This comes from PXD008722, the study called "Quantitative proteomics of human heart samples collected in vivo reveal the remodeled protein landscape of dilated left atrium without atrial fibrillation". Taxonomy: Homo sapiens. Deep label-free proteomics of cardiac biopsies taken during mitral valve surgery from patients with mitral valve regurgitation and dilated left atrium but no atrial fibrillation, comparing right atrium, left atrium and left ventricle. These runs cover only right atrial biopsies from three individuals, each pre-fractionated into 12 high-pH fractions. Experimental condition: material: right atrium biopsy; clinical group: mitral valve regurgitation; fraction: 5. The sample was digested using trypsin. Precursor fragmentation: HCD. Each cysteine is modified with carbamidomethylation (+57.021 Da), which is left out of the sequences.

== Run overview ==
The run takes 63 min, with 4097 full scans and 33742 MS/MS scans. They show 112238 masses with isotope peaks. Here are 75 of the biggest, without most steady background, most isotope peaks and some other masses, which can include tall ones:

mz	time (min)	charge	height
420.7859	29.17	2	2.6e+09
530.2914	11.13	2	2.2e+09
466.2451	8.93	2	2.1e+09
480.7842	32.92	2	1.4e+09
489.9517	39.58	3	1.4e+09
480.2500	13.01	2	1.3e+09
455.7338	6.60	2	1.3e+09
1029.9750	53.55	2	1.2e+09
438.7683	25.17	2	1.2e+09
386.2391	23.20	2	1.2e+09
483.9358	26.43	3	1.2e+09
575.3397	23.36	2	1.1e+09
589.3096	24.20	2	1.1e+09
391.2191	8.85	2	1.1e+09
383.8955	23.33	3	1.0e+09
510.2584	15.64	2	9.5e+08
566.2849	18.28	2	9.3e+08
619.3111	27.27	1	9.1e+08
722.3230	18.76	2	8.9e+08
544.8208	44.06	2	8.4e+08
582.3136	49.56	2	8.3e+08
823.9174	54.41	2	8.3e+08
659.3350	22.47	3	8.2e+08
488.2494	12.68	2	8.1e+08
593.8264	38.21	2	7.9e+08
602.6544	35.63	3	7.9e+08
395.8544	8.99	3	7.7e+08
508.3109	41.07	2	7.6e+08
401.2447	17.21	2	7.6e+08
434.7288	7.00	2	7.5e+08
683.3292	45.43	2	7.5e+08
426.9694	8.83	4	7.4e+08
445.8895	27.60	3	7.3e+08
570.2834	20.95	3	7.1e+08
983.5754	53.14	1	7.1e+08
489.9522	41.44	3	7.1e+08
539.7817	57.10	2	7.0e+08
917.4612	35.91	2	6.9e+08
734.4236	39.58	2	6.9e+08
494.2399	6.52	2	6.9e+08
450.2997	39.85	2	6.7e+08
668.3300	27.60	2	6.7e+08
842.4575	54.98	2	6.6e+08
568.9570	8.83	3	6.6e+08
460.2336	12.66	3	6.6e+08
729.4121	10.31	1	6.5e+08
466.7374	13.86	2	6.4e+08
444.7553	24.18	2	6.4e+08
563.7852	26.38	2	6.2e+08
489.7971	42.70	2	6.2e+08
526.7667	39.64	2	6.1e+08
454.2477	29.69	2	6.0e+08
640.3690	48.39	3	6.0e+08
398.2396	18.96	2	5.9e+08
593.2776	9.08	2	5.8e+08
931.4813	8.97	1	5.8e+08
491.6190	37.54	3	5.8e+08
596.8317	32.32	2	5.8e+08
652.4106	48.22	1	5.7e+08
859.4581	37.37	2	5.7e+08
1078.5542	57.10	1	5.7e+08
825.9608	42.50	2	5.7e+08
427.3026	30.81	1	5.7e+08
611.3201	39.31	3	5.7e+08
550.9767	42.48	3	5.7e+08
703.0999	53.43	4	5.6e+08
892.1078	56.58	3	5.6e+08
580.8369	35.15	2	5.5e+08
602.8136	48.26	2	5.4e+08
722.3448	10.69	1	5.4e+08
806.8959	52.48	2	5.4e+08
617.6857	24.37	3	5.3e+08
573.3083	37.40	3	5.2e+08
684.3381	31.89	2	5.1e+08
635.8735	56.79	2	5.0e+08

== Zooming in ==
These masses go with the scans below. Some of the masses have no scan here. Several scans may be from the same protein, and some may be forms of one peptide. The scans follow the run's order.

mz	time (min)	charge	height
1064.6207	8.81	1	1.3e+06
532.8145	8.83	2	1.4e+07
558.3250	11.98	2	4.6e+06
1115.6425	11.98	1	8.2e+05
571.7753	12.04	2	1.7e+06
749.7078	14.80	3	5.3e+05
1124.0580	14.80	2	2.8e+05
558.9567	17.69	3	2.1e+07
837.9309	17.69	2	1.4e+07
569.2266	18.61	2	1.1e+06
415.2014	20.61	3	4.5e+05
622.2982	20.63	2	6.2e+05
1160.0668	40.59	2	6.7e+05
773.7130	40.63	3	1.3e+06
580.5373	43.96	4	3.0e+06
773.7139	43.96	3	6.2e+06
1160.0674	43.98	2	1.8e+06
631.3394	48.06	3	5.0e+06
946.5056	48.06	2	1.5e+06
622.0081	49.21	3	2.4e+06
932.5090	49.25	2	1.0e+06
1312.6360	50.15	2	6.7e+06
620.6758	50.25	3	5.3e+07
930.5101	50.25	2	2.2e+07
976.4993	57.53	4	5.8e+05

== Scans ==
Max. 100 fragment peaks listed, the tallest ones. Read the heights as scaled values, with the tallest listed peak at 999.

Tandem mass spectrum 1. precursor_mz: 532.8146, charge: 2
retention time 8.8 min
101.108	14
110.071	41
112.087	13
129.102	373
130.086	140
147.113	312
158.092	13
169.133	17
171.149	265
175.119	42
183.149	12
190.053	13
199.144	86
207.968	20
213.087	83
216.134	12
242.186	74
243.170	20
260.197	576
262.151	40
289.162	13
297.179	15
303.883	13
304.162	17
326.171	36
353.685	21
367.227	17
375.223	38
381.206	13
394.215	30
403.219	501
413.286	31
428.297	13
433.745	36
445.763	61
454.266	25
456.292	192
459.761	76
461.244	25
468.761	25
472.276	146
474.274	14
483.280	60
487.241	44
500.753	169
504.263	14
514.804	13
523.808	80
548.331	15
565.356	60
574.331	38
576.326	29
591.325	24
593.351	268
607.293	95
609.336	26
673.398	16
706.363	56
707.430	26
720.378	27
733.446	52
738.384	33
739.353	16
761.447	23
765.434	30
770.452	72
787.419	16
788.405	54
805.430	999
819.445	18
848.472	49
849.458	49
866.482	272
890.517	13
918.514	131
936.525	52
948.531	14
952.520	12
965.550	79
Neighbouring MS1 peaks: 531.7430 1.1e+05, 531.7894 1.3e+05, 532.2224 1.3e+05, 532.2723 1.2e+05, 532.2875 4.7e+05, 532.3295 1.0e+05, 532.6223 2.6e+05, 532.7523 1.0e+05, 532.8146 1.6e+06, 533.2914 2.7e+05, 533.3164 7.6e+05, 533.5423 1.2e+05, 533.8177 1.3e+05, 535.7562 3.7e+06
Top candidate: VVTRHPDLK, very high, 99%
From: Calpain small subunit 1 (CAPNS1, P04632)
Fragment annotation:
immonium K 101.108
immonium H 110.071
immonium R-NH3 112.087
y1-H2O+ 129.102
y1-NH3+ 130.086
y1+ 147.113
a2+ 171.149
b2+ 199.144
internal PD 213.087
y2-H2O+ 242.186
y2-NH3+ 243.170
y2+ 260.197
b5++ 297.179
internal PDL 326.171
y3+ 375.223
b7-H2O++ 394.215
b7++ 403.219
a4+ 428.297
y7++ 433.745
y4-H2O+ 454.266
b4+ 456.292
b8++ 459.761
y4+ 472.276
y8-H2O++ 474.274
y8++ 483.280
parent-H2O++ 523.808
a5+ 565.356
b5-NH3+ 576.326
y5-H2O+ 591.325
b5+ 593.351
y5+ 609.336
y6+ 765.434
b7-H2O+ 787.419
b7-NH3+ 788.405
b7+ 805.430
y7-H2O+ 848.472
y7-NH3+ 849.458
y7+ 866.482
a8+ 890.517
b8+ 918.514
y8-NH3+ 948.531
y8+ 965.550

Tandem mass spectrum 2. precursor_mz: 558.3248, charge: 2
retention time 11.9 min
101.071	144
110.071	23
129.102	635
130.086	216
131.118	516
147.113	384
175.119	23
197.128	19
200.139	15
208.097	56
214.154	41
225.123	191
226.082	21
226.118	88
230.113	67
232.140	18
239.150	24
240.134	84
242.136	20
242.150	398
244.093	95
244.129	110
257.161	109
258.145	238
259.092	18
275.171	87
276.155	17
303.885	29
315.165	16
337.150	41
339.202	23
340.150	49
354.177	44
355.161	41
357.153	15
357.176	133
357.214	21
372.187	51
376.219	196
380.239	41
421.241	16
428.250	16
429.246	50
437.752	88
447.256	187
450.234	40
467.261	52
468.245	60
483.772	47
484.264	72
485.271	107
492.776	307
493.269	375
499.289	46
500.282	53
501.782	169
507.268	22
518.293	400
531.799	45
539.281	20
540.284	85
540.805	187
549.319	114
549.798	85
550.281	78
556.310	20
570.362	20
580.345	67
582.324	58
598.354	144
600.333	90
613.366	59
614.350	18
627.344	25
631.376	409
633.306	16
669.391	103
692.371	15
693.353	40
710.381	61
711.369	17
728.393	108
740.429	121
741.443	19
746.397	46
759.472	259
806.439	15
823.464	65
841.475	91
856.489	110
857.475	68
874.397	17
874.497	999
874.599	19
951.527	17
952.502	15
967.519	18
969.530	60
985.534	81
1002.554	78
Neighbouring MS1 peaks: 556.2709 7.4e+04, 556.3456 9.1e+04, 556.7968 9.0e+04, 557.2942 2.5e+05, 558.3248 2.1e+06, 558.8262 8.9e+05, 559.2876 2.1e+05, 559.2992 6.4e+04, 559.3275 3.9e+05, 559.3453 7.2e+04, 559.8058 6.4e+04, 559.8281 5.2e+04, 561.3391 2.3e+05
Top candidate: LQDKLAATQK, very high, 99%
From: Mitoregulin (MTLN, Q8NCU8)
Fragment annotation:
immonium Q 101.071
y1-H2O+ 129.102
y1-NH3+ 130.086
y1+ 147.113
a2+ 214.154
b2-NH3+ 225.123
internal TQ 230.113
b2+ 242.150
internal QD 244.093
internal DK 244.129
y2-H2O+ 257.161
y2-NH3+ 258.145
y2+ 275.171
b3-NH3+ 340.150
b3+ 357.176
internal DKL 357.214
internal QDK 372.187
y3+ 376.219
y7++ 380.239
b8++ 421.241
internal DKLA 428.250
y4-H2O+ 429.246
y8++ 437.752
y4+ 447.256
b4-H2O+ 467.261
b4-NH3+ 468.245
b4+ 485.271
y9-H2O++ 492.776
y9-NH3++ 493.269
y5-H2O+ 500.282
y9++ 501.782
y5+ 518.293
parent-H2O++ 549.319
a5+ 570.362
b5-H2O+ 580.345
b5+ 598.354
y6-H2O+ 613.366
y6-NH3+ 614.350
y6+ 631.376
b6+ 669.391
b7+ 740.429
y7+ 759.472
b8-H2O+ 823.464
b8+ 841.475
y8-H2O+ 856.489
y8-NH3+ 857.475
y8+ 874.497
b9-H2O+ 951.527
b9-NH3+ 952.502
b9+ 969.530
y9-NH3+ 985.534
y9+ 1002.554

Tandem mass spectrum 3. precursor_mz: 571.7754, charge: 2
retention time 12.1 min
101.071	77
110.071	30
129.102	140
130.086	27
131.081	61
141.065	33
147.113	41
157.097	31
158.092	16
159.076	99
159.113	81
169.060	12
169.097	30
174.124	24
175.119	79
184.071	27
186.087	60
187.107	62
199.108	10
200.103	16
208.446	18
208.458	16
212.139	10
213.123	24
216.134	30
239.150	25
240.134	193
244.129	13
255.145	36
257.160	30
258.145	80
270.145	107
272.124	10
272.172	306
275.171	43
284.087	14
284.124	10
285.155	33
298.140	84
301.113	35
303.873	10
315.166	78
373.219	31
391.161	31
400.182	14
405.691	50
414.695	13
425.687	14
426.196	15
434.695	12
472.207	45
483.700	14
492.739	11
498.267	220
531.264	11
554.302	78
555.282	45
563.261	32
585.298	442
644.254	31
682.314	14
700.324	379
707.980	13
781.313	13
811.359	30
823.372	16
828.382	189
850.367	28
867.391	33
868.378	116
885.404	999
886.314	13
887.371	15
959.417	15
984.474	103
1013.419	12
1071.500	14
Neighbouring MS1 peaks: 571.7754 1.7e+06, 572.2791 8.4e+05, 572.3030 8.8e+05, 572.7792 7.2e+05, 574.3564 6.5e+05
Top candidate: ASVGQDSPEPR, very high, 99%
From: Plexin domain-containing protein 2 (PLXDC2, Q6UX71)
Fragment annotation:
immonium Q 101.071
internal VG-CO 129.102
a2+ 131.081
b2-H2O+ 141.065
internal VG 157.097
y1-NH3+ 158.092
b2+ 159.076
internal SV-CO 159.113
internal SV-H2O 169.097
y1+ 175.119
internal GQ 186.087
internal SV 187.107
b3-H2O+ 240.134
internal SVG 244.129
y2-NH3+ 255.145
b3+ 258.145
y2+ 272.172
internal VGQ 285.155
internal GQD 301.113
b4+ 315.166
internal VGQD 400.182
y7-H2O++ 405.691
y7++ 414.695
b5-NH3+ 426.196
y8-NH3++ 434.695
y9++ 492.739
y4+ 498.267
parent-NH3++ 563.261
y5+ 585.298
y6-H2O+ 682.314
y6+ 700.324
y7-NH3+ 811.359
y7+ 828.382
y8-H2O+ 867.391
y8-NH3+ 868.378
y8+ 885.404
y9+ 984.474
y10+ 1071.500

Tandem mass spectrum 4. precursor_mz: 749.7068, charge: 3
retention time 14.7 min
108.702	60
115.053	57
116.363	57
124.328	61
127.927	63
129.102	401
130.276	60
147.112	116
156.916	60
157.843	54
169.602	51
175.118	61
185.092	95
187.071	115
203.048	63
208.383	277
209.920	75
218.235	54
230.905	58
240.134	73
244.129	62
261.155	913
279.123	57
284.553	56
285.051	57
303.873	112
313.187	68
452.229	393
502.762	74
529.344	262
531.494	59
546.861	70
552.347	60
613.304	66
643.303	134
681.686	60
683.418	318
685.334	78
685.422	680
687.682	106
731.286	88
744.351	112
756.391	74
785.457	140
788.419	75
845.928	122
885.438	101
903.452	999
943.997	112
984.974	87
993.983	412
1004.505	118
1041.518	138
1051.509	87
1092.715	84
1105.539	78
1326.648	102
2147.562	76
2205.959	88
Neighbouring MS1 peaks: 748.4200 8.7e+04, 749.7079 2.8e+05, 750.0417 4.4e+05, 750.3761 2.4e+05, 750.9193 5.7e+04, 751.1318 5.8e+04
Top candidate: ADSSPVKAGVETTTPSKQSN[Deamidated]NK, high, 90%
From: Immunoglobulin lambda constant 2 (IGLC2, P0DOY2) (or a close relative)
Fragment annotation:
y1-H2O+ 129.102
y1+ 147.112
internal SP 185.092
b2+ 187.071
y2-NH3+ 244.129
y2+ 261.155
internal PSK 313.187
y8++ 452.229
y9++ 502.762
internal PVKAGV 552.347
b13-H2O++ 613.304
internal PSKQSN[Deamidated] 643.303
y20+++ 687.682
b8+ 756.391
y16++ 845.928
y8-H2O+ 885.438
y8+ 903.452
y18++ 943.997
b20-H2O++ 984.974
b20++ 993.983
y9+ 1004.505
b11+ 1041.518
y10+ 1105.539
b14-H2O+ 1326.648

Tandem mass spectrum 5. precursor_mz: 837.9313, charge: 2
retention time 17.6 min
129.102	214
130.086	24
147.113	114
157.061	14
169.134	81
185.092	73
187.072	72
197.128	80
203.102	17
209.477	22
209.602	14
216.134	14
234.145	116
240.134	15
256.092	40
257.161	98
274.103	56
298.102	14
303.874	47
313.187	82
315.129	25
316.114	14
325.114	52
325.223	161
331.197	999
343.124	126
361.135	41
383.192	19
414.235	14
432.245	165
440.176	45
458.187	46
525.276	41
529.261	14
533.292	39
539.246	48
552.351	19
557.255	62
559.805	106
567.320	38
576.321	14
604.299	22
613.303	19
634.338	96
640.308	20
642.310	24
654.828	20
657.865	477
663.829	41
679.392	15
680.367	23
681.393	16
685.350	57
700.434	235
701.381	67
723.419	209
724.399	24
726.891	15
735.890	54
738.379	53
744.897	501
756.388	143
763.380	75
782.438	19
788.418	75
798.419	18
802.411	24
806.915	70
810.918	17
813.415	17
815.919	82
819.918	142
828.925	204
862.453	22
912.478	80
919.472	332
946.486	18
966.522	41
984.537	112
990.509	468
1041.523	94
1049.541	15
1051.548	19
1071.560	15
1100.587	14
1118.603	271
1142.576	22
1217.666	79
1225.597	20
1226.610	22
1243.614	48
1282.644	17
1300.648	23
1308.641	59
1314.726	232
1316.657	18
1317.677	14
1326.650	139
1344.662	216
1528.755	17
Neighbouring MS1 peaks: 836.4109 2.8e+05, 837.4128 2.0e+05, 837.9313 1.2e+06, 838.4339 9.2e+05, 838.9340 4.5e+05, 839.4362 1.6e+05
Against scan 4, this peptide measures about 572.25 Da lighter. Shared peaks include that scan's b2+, b8+, b11+ and y1+. Shifted by that mass, divided by the ion's charge: that scan's y8+ to 331.197 (y3+ here), y9+ to 432.245 (y4+ here), y10+ to 533.292 (y5+ here), y16++ to 559.805 (y11++ here), y18++ to 657.865 (y13++ here).
Top candidate: ADSSPVKAGVETTTPSK, very high, 99%
From: Immunoglobulin lambda constant 2 (IGLC2, P0DOY2) (or a close relative)
Fragment annotation:
y1-H2O+ 129.102
y1-NH3+ 130.086
y1+ 147.113
internal PV-CO 169.134
internal SP 185.092
b2+ 187.072
internal PV 197.128
internal TT 203.102
y2-H2O+ 216.134
y2+ 234.145
b3-H2O+ 256.092
internal KAG 257.161
b3+ 274.103
y3-H2O+ 313.187
internal PVK 325.223
y3+ 331.197
b4-H2O+ 343.124
b4+ 361.135
y4-H2O+ 414.235
y4+ 432.245
b5-H2O+ 440.176
b5+ 458.187
a6+ 529.261
y5+ 533.292
b6-H2O+ 539.246
internal PVKAGV 552.351
b6+ 557.255
y11++ 559.805
b13-H2O++ 613.303
y6+ 634.338
y13++ 657.865
b14-H2O++ 663.829
b7+ 685.350
y14++ 701.381
y15-H2O++ 735.890
b8-H2O+ 738.379
y15++ 744.897
b8+ 756.388
y7+ 763.380
y16++ 802.411
b9+ 813.415
parent-H2O++ 828.925
y8+ 862.453
b10+ 912.478
y9+ 919.472
y10+ 990.509
b11+ 1041.523
y11-H2O+ 1100.587
y11+ 1118.603
b12+ 1142.576
y12+ 1217.666
b13-H2O+ 1225.597
b13-H2O+ isotope 1226.610
b13+ 1243.614
y13+ 1314.726
b14-H2O+ 1326.650
b14+ 1344.662
b16+ 1528.755

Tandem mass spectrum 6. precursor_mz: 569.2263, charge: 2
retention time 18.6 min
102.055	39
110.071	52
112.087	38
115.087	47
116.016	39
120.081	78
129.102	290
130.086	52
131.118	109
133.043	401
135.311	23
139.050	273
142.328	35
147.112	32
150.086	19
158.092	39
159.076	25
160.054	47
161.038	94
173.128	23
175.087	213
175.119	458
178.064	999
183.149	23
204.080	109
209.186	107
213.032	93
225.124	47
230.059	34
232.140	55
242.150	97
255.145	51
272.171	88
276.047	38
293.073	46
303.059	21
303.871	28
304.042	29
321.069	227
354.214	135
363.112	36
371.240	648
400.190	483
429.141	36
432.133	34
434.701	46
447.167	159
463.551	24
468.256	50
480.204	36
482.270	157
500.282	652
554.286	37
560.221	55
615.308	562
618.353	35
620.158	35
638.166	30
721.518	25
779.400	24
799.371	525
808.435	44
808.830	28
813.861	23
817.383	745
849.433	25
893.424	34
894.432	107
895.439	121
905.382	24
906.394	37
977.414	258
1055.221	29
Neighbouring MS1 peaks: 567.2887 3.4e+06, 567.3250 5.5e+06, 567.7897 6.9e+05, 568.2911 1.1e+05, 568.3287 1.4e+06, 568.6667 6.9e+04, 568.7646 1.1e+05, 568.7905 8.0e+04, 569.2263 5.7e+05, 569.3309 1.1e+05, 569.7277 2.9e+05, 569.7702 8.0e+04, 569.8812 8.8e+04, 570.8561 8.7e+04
Top candidate: CCW[Oxidation]DEPVR, high, 90%
From: Acyl-coenzyme A thioesterase 2, mitochondrial (ACOT2, P49753) (or a close relative)
Fragment annotation:
immonium E 102.055
immonium R-NH3 112.087
a1+ 133.043
y1-NH3+ 158.092
y1+ 175.119
a2+ 293.073
b2-H2O+ 303.059
b2+ 321.069
y3-NH3+ 354.214
internal CW[Oxidation] 363.112
y3+ 371.240
y6-H2O++ 400.190
y7-H2O++ 480.204
y4-H2O+ 482.270
y4+ 500.282
parent-H2O++ 560.221
y5+ 615.308
b4-H2O+ 620.158
b4+ 638.166
y6-H2O+ 799.371
y6+ 817.383
y7+ 977.414

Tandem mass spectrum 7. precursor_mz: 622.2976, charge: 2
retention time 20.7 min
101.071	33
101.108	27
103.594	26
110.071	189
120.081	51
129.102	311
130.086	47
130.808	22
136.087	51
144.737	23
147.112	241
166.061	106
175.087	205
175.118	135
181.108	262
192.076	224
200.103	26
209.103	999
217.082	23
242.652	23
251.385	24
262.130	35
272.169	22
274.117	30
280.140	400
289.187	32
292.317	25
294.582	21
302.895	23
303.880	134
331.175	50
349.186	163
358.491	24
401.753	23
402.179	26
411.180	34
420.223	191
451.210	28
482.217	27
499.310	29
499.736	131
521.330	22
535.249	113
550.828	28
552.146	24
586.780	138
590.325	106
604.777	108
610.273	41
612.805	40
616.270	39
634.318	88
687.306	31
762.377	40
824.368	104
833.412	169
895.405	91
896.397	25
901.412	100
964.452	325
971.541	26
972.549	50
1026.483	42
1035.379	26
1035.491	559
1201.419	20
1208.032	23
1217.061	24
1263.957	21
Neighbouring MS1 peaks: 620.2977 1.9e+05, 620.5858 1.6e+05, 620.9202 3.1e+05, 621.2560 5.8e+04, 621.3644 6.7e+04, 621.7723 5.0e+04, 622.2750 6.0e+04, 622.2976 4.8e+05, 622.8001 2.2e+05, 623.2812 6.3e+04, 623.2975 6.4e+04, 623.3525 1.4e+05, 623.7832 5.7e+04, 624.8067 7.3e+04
Top candidate: AHAMAQVDAW[Oxidation]K, high, 90%
From: Acyl-coenzyme A thioesterase 2, mitochondrial (ACOT2, P49753) (or a close relative)
Fragment annotation:
immonium Q 101.071
immonium K 101.108
immonium H 110.071
y1-H2O+ 129.102
y1-NH3+ 130.086
y1+ 147.112
a2+ 181.108
internal AQ 200.103
b2+ 209.103
b3-H2O+ 262.130
internal AW[Oxidation] 274.117
b3+ 280.140
y2-H2O+ 331.175
y2+ 349.186
internal AMAQ 402.179
b4+ 411.180
y3+ 420.223
b5+ 482.217
y4+ 535.249
y10++ 586.780
b6+ 610.273
y5+ 634.318
y6+ 762.377
b8+ 824.368
y7+ 833.412
b9+ 895.405
y8+ 964.452
y9+ 1035.491

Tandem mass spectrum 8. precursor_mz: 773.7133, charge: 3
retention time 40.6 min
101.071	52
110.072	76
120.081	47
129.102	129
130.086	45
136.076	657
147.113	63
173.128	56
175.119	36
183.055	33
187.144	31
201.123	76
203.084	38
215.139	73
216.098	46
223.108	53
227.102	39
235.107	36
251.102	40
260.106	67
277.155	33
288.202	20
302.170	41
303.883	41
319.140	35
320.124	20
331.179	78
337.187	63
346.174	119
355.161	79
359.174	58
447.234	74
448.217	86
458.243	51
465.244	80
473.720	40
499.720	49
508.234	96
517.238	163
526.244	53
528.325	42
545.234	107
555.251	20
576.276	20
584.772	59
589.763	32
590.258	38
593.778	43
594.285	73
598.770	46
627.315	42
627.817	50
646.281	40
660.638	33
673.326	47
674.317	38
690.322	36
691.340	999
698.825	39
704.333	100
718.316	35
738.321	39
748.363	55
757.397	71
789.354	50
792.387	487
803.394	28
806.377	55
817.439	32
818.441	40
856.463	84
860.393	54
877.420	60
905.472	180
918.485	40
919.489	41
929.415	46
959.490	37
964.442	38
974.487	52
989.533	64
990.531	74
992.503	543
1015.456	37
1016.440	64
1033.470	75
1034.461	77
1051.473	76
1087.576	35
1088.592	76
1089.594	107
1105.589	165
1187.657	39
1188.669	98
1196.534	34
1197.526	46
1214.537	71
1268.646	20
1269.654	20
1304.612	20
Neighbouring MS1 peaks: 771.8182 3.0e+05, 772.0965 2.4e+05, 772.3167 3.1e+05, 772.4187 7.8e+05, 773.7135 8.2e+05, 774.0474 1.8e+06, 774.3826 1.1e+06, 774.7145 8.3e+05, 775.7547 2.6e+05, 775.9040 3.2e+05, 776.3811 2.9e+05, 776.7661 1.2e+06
Top candidate: QSNNKYAASSYLSLTPEQW[Trp->Kynurenin]K, high, 90%
From: Immunoglobulin lambda constant 2 (IGLC2, P0DOY2) (or a close relative)
Fragment annotation:
a1+ 101.071
y1-H2O+ 129.102
y1-NH3+ 130.086
immonium Y 136.076
y1+ 147.113
internal LS-CO 173.128
internal LT-CO 187.144
internal LS 201.123
internal LT 215.139
b2+ 216.098
internal SY-CO 223.108
internal PE 227.102
internal YA 235.107
internal SY 251.102
internal YL 277.155
internal SLT 302.170
internal QW[Trp->Kynurenin] 319.140
y2+ 337.187
y5++ 346.174
internal PEQ 355.161
b6-H2O++ 359.174
y3-H2O+ 447.234
y3-NH3+ 448.217
y3+ 465.244
b9-H2O++ 473.720
b10-H2O++ 517.238
b10++ 526.244
internal PEQW[Trp->Kynurenin] 545.234
b5-NH3+ 555.251
y4-H2O+ 576.276
y4+ 594.285
b11-H2O++ 598.770
y5-H2O+ 673.326
y5-NH3+ 674.317
y5+ 691.340
b13-H2O++ 698.825
b6-NH3+ 718.316
y13-H2O++ 748.363
b7-NH3+ 789.354
y6+ 792.387
b7+ 806.377
b8-NH3+ 860.393
b8+ 877.420
y7+ 905.472
b9+ 964.442
y8-H2O+ 974.487
y8+ 992.503
b10-H2O+ 1033.470
b10-NH3+ 1034.461
b10+ 1051.473
y9-H2O+ 1087.576
y9+ 1105.589
b11-H2O+ 1196.534
b11-NH3+ 1197.526
b11+ 1214.537
y10+ 1268.646
y10+ isotope 1269.654

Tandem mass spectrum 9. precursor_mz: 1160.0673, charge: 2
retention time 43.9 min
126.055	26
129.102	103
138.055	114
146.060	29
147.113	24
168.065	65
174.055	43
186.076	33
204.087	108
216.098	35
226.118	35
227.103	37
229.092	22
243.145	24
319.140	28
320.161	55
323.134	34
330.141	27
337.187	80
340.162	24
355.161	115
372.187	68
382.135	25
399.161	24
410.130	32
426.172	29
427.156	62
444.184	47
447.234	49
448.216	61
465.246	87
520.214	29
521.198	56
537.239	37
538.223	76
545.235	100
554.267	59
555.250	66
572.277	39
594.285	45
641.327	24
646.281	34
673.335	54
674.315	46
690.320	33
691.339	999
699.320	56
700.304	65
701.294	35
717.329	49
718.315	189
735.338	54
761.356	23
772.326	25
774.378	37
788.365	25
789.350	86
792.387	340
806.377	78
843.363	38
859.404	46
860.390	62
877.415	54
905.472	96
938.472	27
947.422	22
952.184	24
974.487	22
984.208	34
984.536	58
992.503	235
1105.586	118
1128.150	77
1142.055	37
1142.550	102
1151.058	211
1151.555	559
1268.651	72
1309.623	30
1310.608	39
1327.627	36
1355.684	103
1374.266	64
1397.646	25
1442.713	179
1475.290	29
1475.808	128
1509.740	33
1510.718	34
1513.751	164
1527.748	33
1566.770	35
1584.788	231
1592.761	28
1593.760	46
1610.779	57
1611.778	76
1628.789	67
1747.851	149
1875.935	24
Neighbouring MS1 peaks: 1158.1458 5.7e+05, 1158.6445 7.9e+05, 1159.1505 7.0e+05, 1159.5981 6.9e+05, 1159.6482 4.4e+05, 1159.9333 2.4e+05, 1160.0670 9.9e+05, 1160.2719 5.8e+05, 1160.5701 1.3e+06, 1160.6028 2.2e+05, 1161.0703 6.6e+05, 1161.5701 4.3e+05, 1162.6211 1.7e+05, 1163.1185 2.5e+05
The same neutral mass as scan 8, at another charge, but 3 min later. Recurring here: scan 8's y3+, y4+, y5+, y6+, y7+, y8+, y9+ and y10+.
Top candidate: QSNNKYAASSYLSLTPEQW[Trp->Kynurenin]K, high, 90%
From: Immunoglobulin lambda constant 2 (IGLC2, P0DOY2) (or a close relative)
Fragment annotation:
y1-H2O+ 129.102
y1+ 147.113
b2+ 216.098
internal PE 227.103
internal NN 229.092
internal NK 243.145
internal QW[Trp->Kynurenin] 319.140
y2-NH3+ 320.161
b3+ 330.141
y2+ 337.187
internal PEQ 355.161
b4-H2O+ 426.172
b4-NH3+ 427.156
b4+ 444.184
y3-H2O+ 447.234
y3-NH3+ 448.216
y3+ 465.246
internal PEQW[Trp->Kynurenin] 545.235
b5-H2O+ 554.267
b5-NH3+ 555.250
b5+ 572.277
y4+ 594.285
y5-H2O+ 673.335
y5-NH3+ 674.315
y5+ 691.339
b13-NH3++ 699.320
b6-H2O+ 717.329
b6-NH3+ 718.315
b6+ 735.338
y6-H2O+ 774.378
b7-H2O+ 788.365
b7-NH3+ 789.350
y6+ 792.387
b7+ 806.377
b8-H2O+ 859.404
b8-NH3+ 860.390
b8+ 877.415
y7+ 905.472
y16++ 938.472
b9-NH3+ 947.422
y8-H2O+ 974.487
y8+ 992.503
y9+ 1105.586
parent-H2O++ 1151.058
parent-NH3++ 1151.555
y10+ 1268.651
b12-H2O+ 1309.623
b12-NH3+ 1310.608
b12+ 1327.627
y11+ 1355.684
y12+ 1442.713
b14-H2O+ 1509.740
b14-NH3+ 1510.718
y13+ 1513.751
b14+ 1527.748
y14-H2O+ 1566.770
y14+ 1584.788
b15-H2O+ 1610.779
b15-H2O+ isotope 1611.778
b15+ 1628.789
y15+ 1747.851
y16+ 1875.935

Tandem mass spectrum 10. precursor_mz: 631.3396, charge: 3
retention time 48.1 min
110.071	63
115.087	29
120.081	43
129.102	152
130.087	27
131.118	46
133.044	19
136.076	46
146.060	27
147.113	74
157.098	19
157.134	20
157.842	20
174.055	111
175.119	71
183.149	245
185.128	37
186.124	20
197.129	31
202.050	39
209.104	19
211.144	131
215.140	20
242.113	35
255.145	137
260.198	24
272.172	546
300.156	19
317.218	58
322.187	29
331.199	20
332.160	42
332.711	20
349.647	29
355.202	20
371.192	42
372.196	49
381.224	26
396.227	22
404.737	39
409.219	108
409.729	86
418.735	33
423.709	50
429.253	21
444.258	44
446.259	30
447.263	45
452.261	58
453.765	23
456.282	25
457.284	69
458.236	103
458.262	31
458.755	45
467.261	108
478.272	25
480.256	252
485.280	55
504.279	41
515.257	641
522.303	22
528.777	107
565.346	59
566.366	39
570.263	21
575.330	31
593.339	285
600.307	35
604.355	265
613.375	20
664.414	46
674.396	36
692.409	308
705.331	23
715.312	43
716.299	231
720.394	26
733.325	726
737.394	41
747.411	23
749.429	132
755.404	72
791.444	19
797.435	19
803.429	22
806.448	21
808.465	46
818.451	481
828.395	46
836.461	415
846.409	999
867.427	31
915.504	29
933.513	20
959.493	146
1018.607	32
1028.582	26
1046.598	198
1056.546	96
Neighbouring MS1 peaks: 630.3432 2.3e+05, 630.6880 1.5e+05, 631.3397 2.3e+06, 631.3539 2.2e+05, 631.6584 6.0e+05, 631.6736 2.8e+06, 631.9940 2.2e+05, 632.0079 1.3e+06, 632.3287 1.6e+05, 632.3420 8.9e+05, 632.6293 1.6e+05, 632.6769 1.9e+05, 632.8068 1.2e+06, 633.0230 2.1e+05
Top candidate: ASLHALVGSPIIW[Dioxidation]GGEPR, high, 90%
From: Acyl-coenzyme A thioesterase 2, mitochondrial (ACOT2, P49753) (or a close relative)
Fragment annotation:
immonium H 110.071
internal VG-CO 129.102
internal VG 157.098
internal AL-CO 157.134
y1+ 175.119
internal PI-CO 183.149
internal AL 185.128
internal HA 209.104
internal PI 211.144
internal GSP 242.113
y2-NH3+ 255.145
y2+ 272.172
internal LHA 322.187
internal IW[Dioxidation] 332.160
a4+ 381.224
b4+ 409.219
b9-H2O++ 409.729
b9++ 418.735
y7++ 423.709
a5+ 452.261
y4+ 458.236
b10++ 467.261
b5+ 480.256
y5+ 515.257
y9++ 528.777
a6+ 565.346
b6-H2O+ 575.330
b6+ 593.339
a7+ 664.414
b7-H2O+ 674.396
b7+ 692.409
y6-H2O+ 715.312
y6-NH3+ 716.299
y6+ 733.325
b15-H2O++ 737.394
b8+ 749.429
a9+ 808.465
b9-H2O+ 818.451
y7-H2O+ 828.395
b9+ 836.461
y7+ 846.409
b10-H2O+ 915.504
b10+ 933.513
y8+ 959.493
a11+ 1018.607
b11-H2O+ 1028.582
b11+ 1046.598
y9+ 1056.546

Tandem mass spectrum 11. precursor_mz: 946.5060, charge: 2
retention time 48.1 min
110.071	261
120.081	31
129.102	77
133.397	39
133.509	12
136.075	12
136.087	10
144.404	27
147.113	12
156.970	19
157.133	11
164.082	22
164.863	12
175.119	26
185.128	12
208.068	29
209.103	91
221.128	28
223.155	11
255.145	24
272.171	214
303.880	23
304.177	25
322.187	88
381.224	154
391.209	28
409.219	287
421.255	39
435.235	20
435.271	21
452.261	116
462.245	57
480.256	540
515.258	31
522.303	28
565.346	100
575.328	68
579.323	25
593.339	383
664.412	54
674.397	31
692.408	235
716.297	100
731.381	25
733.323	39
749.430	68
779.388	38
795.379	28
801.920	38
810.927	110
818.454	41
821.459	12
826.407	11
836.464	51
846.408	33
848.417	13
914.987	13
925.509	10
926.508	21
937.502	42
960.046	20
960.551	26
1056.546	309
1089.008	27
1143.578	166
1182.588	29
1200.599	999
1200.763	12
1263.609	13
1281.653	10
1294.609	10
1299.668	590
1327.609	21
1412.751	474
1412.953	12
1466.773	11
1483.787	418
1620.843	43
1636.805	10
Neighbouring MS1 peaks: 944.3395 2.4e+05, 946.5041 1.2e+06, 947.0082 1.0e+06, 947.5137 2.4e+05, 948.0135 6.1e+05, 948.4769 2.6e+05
The same neutral mass as scan 10, at another charge and at about the same time. Shared peaks include scan 10's b8+, b9+, y1+, y2+, y5+, y6+, y7+ and y9+.
Top candidate: ASLHALVGSPIIW[Dioxidation]GGEPR, high, 90%
From: Acyl-coenzyme A thioesterase 2, mitochondrial (ACOT2, P49753) (or a close relative)
Fragment annotation:
immonium H 110.071
internal AL-CO 157.133
y1+ 175.119
internal AL 185.128
internal HA 209.103
y2-NH3+ 255.145
y2+ 272.171
internal LHA 322.187
a4+ 381.224
b4-H2O+ 391.209
b4+ 409.219
internal HALV 421.255
internal LHAL 435.271
a5+ 452.261
b5-H2O+ 462.245
b5+ 480.256
y5+ 515.258
a6+ 565.346
b6-H2O+ 575.328
b6+ 593.339
a7+ 664.412
b7-H2O+ 674.397
b7+ 692.408
y6-NH3+ 716.297
y6+ 733.323
b8+ 749.430
b16-H2O++ 801.920
b16++ 810.927
b9-H2O+ 818.454
b9+ 836.464
y7+ 846.408
parent-H2O++ 937.502
y9+ 1056.546
y10+ 1143.578
y11-H2O+ 1182.588
y11+ 1200.599
y12-H2O+ 1281.653
y12+ 1299.668
y13+ 1412.751
y14-NH3+ 1466.773
y14+ 1483.787
b16+ 1620.843

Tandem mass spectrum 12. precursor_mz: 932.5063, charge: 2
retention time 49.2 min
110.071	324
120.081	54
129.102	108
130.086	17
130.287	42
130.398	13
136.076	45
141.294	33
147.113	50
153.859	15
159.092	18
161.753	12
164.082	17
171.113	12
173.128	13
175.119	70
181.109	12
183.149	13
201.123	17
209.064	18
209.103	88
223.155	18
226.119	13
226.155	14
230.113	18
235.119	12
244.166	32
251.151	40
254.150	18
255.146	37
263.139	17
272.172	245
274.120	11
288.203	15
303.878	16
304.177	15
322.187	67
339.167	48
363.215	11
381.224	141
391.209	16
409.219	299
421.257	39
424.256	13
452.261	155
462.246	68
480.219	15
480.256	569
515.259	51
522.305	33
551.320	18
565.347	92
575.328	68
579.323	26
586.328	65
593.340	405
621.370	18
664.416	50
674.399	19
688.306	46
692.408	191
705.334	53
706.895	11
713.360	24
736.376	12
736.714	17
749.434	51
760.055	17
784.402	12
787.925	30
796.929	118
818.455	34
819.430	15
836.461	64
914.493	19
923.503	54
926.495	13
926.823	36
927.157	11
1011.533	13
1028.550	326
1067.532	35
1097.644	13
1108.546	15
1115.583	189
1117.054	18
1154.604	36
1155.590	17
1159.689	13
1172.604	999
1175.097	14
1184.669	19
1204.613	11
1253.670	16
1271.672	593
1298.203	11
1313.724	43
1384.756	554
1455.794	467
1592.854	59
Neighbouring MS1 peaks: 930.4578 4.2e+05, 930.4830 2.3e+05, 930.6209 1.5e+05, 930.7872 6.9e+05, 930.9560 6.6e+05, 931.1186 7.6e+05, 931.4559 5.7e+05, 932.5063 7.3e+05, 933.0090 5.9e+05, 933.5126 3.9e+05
Relative to scan 10, the neutral mass is about 28.00 Da lighter. Shared peaks include that scan's b5+, b6+, b7+, b8+, b9+, y1+, y2+ and y5+. Moved by the same mass: that scan's y6+ to 705.334, y9+ to 1028.550.
Top candidate: ASLHALVGSPIIW[Trp->Kynurenin]GGEPR, high, 90%
From: Acyl-coenzyme A thioesterase 2, mitochondrial (ACOT2, P49753) (or a close relative)
Fragment annotation:
immonium H 110.071
immonium W 159.092
internal SL-CO 173.128
y1+ 175.119
internal HA-CO 181.109
internal SL 201.123
internal HA 209.103
internal LH-CO 223.155
a3+ 244.166
internal LH 251.151
b3-H2O+ 254.150
y2-NH3+ 255.146
y2+ 272.172
internal LHA 322.187
a4+ 381.224
b4-H2O+ 391.209
b4+ 409.219
internal HALV 421.257
a5+ 452.261
b5-H2O+ 462.246
b5+ 480.256
y5+ 515.259
a6+ 565.347
b6-H2O+ 575.328
b6+ 593.340
a7+ 664.416
b7-H2O+ 674.399
y6-NH3+ 688.306
b7+ 692.408
y6+ 705.334
b8+ 749.434
b16-H2O++ 787.925
b16++ 796.929
b9-H2O+ 818.455
b9+ 836.461
parent-H2O++ 923.503
y9-NH3+ 1011.533
y9+ 1028.550
y10+ 1115.583
y11-H2O+ 1154.604
b12+ 1159.689
y11+ 1172.604
y12-H2O+ 1253.670
y12+ 1271.672
y13+ 1384.756
y14+ 1455.794
b16+ 1592.854

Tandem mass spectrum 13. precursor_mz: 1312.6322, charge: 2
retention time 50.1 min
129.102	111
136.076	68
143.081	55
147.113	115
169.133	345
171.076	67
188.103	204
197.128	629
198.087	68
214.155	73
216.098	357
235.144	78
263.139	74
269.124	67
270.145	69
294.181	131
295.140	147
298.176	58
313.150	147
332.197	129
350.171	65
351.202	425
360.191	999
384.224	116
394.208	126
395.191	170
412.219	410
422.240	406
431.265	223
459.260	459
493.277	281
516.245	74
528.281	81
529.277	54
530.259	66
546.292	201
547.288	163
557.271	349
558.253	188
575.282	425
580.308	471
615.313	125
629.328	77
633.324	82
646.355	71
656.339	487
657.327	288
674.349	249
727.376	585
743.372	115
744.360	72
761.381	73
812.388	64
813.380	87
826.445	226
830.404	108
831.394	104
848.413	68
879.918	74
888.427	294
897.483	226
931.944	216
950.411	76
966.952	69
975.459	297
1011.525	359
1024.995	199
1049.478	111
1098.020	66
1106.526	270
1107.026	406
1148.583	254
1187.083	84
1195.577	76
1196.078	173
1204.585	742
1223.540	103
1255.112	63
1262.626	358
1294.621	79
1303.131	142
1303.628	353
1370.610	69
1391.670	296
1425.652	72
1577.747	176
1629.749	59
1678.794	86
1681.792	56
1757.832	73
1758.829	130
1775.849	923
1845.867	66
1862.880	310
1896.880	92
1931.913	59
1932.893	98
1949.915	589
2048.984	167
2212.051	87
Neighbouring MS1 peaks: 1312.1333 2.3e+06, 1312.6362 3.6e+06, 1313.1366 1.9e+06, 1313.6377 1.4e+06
Top candidate: no reliable match

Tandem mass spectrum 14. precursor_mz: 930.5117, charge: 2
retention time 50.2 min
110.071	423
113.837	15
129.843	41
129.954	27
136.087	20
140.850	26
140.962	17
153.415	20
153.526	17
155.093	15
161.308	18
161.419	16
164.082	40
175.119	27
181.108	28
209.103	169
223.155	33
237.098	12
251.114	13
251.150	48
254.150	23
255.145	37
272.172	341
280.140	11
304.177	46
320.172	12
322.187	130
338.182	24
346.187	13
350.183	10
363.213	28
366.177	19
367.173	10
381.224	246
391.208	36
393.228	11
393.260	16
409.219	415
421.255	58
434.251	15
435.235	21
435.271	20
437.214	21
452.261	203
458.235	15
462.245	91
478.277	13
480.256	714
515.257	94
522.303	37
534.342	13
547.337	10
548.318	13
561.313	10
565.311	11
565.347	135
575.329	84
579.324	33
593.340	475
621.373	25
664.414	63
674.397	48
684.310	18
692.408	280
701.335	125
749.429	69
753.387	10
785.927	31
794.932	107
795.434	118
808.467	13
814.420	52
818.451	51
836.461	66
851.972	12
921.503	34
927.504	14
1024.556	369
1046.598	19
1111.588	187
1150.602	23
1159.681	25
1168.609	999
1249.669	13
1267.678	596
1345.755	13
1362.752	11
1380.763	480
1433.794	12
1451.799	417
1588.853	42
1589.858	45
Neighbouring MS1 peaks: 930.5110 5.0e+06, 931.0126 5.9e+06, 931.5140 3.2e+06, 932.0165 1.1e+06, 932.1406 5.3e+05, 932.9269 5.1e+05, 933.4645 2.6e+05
Compared with scan 12, the neutral mass is about 3.99 Da lighter. Recurring here: that scan's b6+, b7+, b8+, b9+, b12+, y1+, y2+ and y5+. Shifted by that mass, divided by the ion's charge: that scan's b16+ to 1588.853, b16++ to 794.932, y6+ to 701.335, y9+ to 1024.556, y10+ to 1111.588.
Top candidate: ASLHALVGSPIIWGGEPR, very high, 99%
From: Acyl-coenzyme A thioesterase 2, mitochondrial (ACOT2, P49753) (or a close relative)
Fragment annotation:
immonium H 110.071
y1+ 175.119
internal HA-CO 181.108
internal HA 209.103
internal LH-CO 223.155
internal LH 251.150
b3-H2O+ 254.150
y2-NH3+ 255.145
y2+ 272.172
internal SLH-H2O 320.172
internal LHA 322.187
internal SLH 338.182
a4+ 381.224
b4-H2O+ 391.208
b4+ 409.219
internal HALV 421.255
internal LHAL 435.271
a5+ 452.261
y4+ 458.235
b5-H2O+ 462.245
b5+ 480.256
y5+ 515.257
a6+ 565.347
b6-H2O+ 575.329
b6+ 593.340
a7+ 664.414
b7-H2O+ 674.397
y6-NH3+ 684.310
b7+ 692.408
y6+ 701.335
b8+ 749.429
b16-H2O++ 785.927
b16++ 794.932
b16++ isotope 795.434
a9+ 808.467
y7+ 814.420
b9-H2O+ 818.451
b9+ 836.461
parent-H2O++ 921.503
y8+ 927.504
y9+ 1024.556
b11+ 1046.598
y10+ 1111.588
y11-H2O+ 1150.602
b12+ 1159.681
y11+ 1168.609
y12-H2O+ 1249.669
y12+ 1267.678
b13+ 1345.755
y13-H2O+ 1362.752
y13+ 1380.763
y14-H2O+ 1433.794
y14+ 1451.799
b16+ 1588.853
b16+ isotope 1589.858

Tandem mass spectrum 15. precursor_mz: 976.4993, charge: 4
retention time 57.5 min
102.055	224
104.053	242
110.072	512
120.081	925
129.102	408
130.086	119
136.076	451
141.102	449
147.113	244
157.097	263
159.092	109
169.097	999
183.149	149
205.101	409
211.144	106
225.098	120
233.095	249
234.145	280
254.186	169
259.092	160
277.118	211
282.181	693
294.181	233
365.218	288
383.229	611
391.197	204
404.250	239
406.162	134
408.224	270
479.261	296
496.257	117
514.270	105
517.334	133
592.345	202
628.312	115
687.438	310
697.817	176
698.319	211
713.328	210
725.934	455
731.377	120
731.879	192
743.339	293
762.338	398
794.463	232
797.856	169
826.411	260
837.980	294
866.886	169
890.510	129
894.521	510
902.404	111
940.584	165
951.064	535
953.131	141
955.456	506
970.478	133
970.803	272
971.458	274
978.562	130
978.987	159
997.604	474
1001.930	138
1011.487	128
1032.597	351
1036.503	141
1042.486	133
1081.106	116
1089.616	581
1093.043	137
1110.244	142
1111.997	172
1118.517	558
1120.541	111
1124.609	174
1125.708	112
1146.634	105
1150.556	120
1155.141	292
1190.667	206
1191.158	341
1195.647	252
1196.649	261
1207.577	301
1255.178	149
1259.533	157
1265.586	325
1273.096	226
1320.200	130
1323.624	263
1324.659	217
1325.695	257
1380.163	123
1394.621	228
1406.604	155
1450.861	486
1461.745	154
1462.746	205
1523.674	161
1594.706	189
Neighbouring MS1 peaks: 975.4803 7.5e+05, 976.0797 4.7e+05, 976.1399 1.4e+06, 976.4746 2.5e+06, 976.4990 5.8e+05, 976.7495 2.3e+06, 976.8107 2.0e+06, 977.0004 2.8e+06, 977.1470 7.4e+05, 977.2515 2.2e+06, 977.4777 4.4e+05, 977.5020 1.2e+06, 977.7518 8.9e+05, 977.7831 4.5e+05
Top candidate: TMETLHLEYFEEAMNYLLSHPEVKGPGVGLLGISK, very high, 99%
From: Acyl-coenzyme A thioesterase 2, mitochondrial (ACOT2, P49753)
Fragment annotation:
immonium E 102.055
immonium M 104.053
immonium H 110.072
immonium F 120.081
y1-H2O+ 129.102
y1-NH3+ 130.086
immonium Y 136.076
y1+ 147.113
internal GV 157.097
a2+ 205.101
internal SH 225.098
b2+ 233.095
y2+ 234.145
internal EE 259.092
internal FE 277.118
internal NYL 391.197
y4+ 404.250
internal FEE 406.162
y5+ 517.334
y7+ 687.438
b11++ 697.817
b11++ isotope 698.319
b6+ 713.328
y15++ 725.934
b12++ 762.338
y16++ 794.463
b13++ 797.856
b7+ 826.411
y17++ 837.980
y18++ 894.521
y10+ 940.584
y19++ 951.064
b8+ 955.456
y11+ 997.604
b16++ 1001.930
y20++ 1032.597
y21-NH3++ 1081.106
y21++ 1089.616
b9+ 1118.517
y12+ 1125.708
y22-NH3++ 1146.634
y22++ 1155.141
y24++ 1255.178
b10+ 1265.586
b11+ 1394.621
y15+ 1450.861
b12+ 1523.674
b13+ 1594.706

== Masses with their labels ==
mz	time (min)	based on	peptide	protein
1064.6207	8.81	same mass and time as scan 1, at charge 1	VVTRHPDLK	CAPNS1
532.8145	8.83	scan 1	VVTRHPDLK	CAPNS1
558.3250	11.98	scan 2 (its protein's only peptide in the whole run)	LQDKLAATQK	MTLN (rests on one peptide)
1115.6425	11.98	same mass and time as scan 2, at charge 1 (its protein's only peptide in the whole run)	LQDKLAATQK	MTLN (rests on one peptide)
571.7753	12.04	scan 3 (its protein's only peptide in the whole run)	ASVGQDSPEPR	PLXDC2 (rests on one peptide)
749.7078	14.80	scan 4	ADSSPVKAGVETTTPSKQSN[Deamidated]NK	IGLC2 (or a close relative)
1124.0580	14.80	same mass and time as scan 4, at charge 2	ADSSPVKAGVETTTPSKQSN[Deamidated]NK	IGLC2 (or a close relative)
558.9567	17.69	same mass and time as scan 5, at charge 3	ADSSPVKAGVETTTPSK	IGLC2 (or a close relative)
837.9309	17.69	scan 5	ADSSPVKAGVETTTPSK	IGLC2 (or a close relative)
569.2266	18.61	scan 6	CCW[Oxidation]DEPVR	ACOT2 (or a close relative)
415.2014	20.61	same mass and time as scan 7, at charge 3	AHAMAQVDAW[Oxidation]K	ACOT2 (or a close relative)
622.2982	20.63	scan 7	AHAMAQVDAW[Oxidation]K	ACOT2 (or a close relative)
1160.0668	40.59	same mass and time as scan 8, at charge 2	QSNNKYAASSYLSLTPEQW[Trp->Kynurenin]K	IGLC2 (or a close relative)
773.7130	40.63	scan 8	QSNNKYAASSYLSLTPEQW[Trp->Kynurenin]K	IGLC2 (or a close relative)
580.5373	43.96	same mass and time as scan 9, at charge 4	QSNNKYAASSYLSLTPEQW[Trp->Kynurenin]K	IGLC2 (or a close relative)
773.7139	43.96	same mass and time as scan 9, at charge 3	QSNNKYAASSYLSLTPEQW[Trp->Kynurenin]K	IGLC2 (or a close relative)
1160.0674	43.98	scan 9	QSNNKYAASSYLSLTPEQW[Trp->Kynurenin]K	IGLC2 (or a close relative)
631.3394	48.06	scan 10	ASLHALVGSPIIW[Dioxidation]GGEPR	ACOT2 (or a close relative)
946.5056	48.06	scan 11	ASLHALVGSPIIW[Dioxidation]GGEPR	ACOT2 (or a close relative)
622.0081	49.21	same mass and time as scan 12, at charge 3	ASLHALVGSPIIW[Trp->Kynurenin]GGEPR	ACOT2 (or a close relative)
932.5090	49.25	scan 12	ASLHALVGSPIIW[Trp->Kynurenin]GGEPR	ACOT2 (or a close relative)
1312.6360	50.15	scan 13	unlabelled	-
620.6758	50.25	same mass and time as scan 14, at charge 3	ASLHALVGSPIIWGGEPR	ACOT2 (or a close relative)
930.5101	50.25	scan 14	ASLHALVGSPIIWGGEPR	ACOT2 (or a close relative)
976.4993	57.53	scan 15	TMETLHLEYFEEAMNYLLSHPEVKGPGVGLLGISK	ACOT2

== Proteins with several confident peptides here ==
- Scans 4, 5, 8 and 9: 3 peptides of Immunoglobulin lambda constant 2 (IGLC2, P0DOY2). These scans cover residues 44-80 of its 106 residues. Each could also come from a close relative.
- Scans 6, 7, 10, 11, 12, 14 and 15: 4 peptides of Acyl-coenzyme A thioesterase 2, mitochondrial (ACOT2, P49753). These scans cover residues 75-82, 261-295 and 434-462 of its 483 residues. 3 of the peptides could also come from a close relative.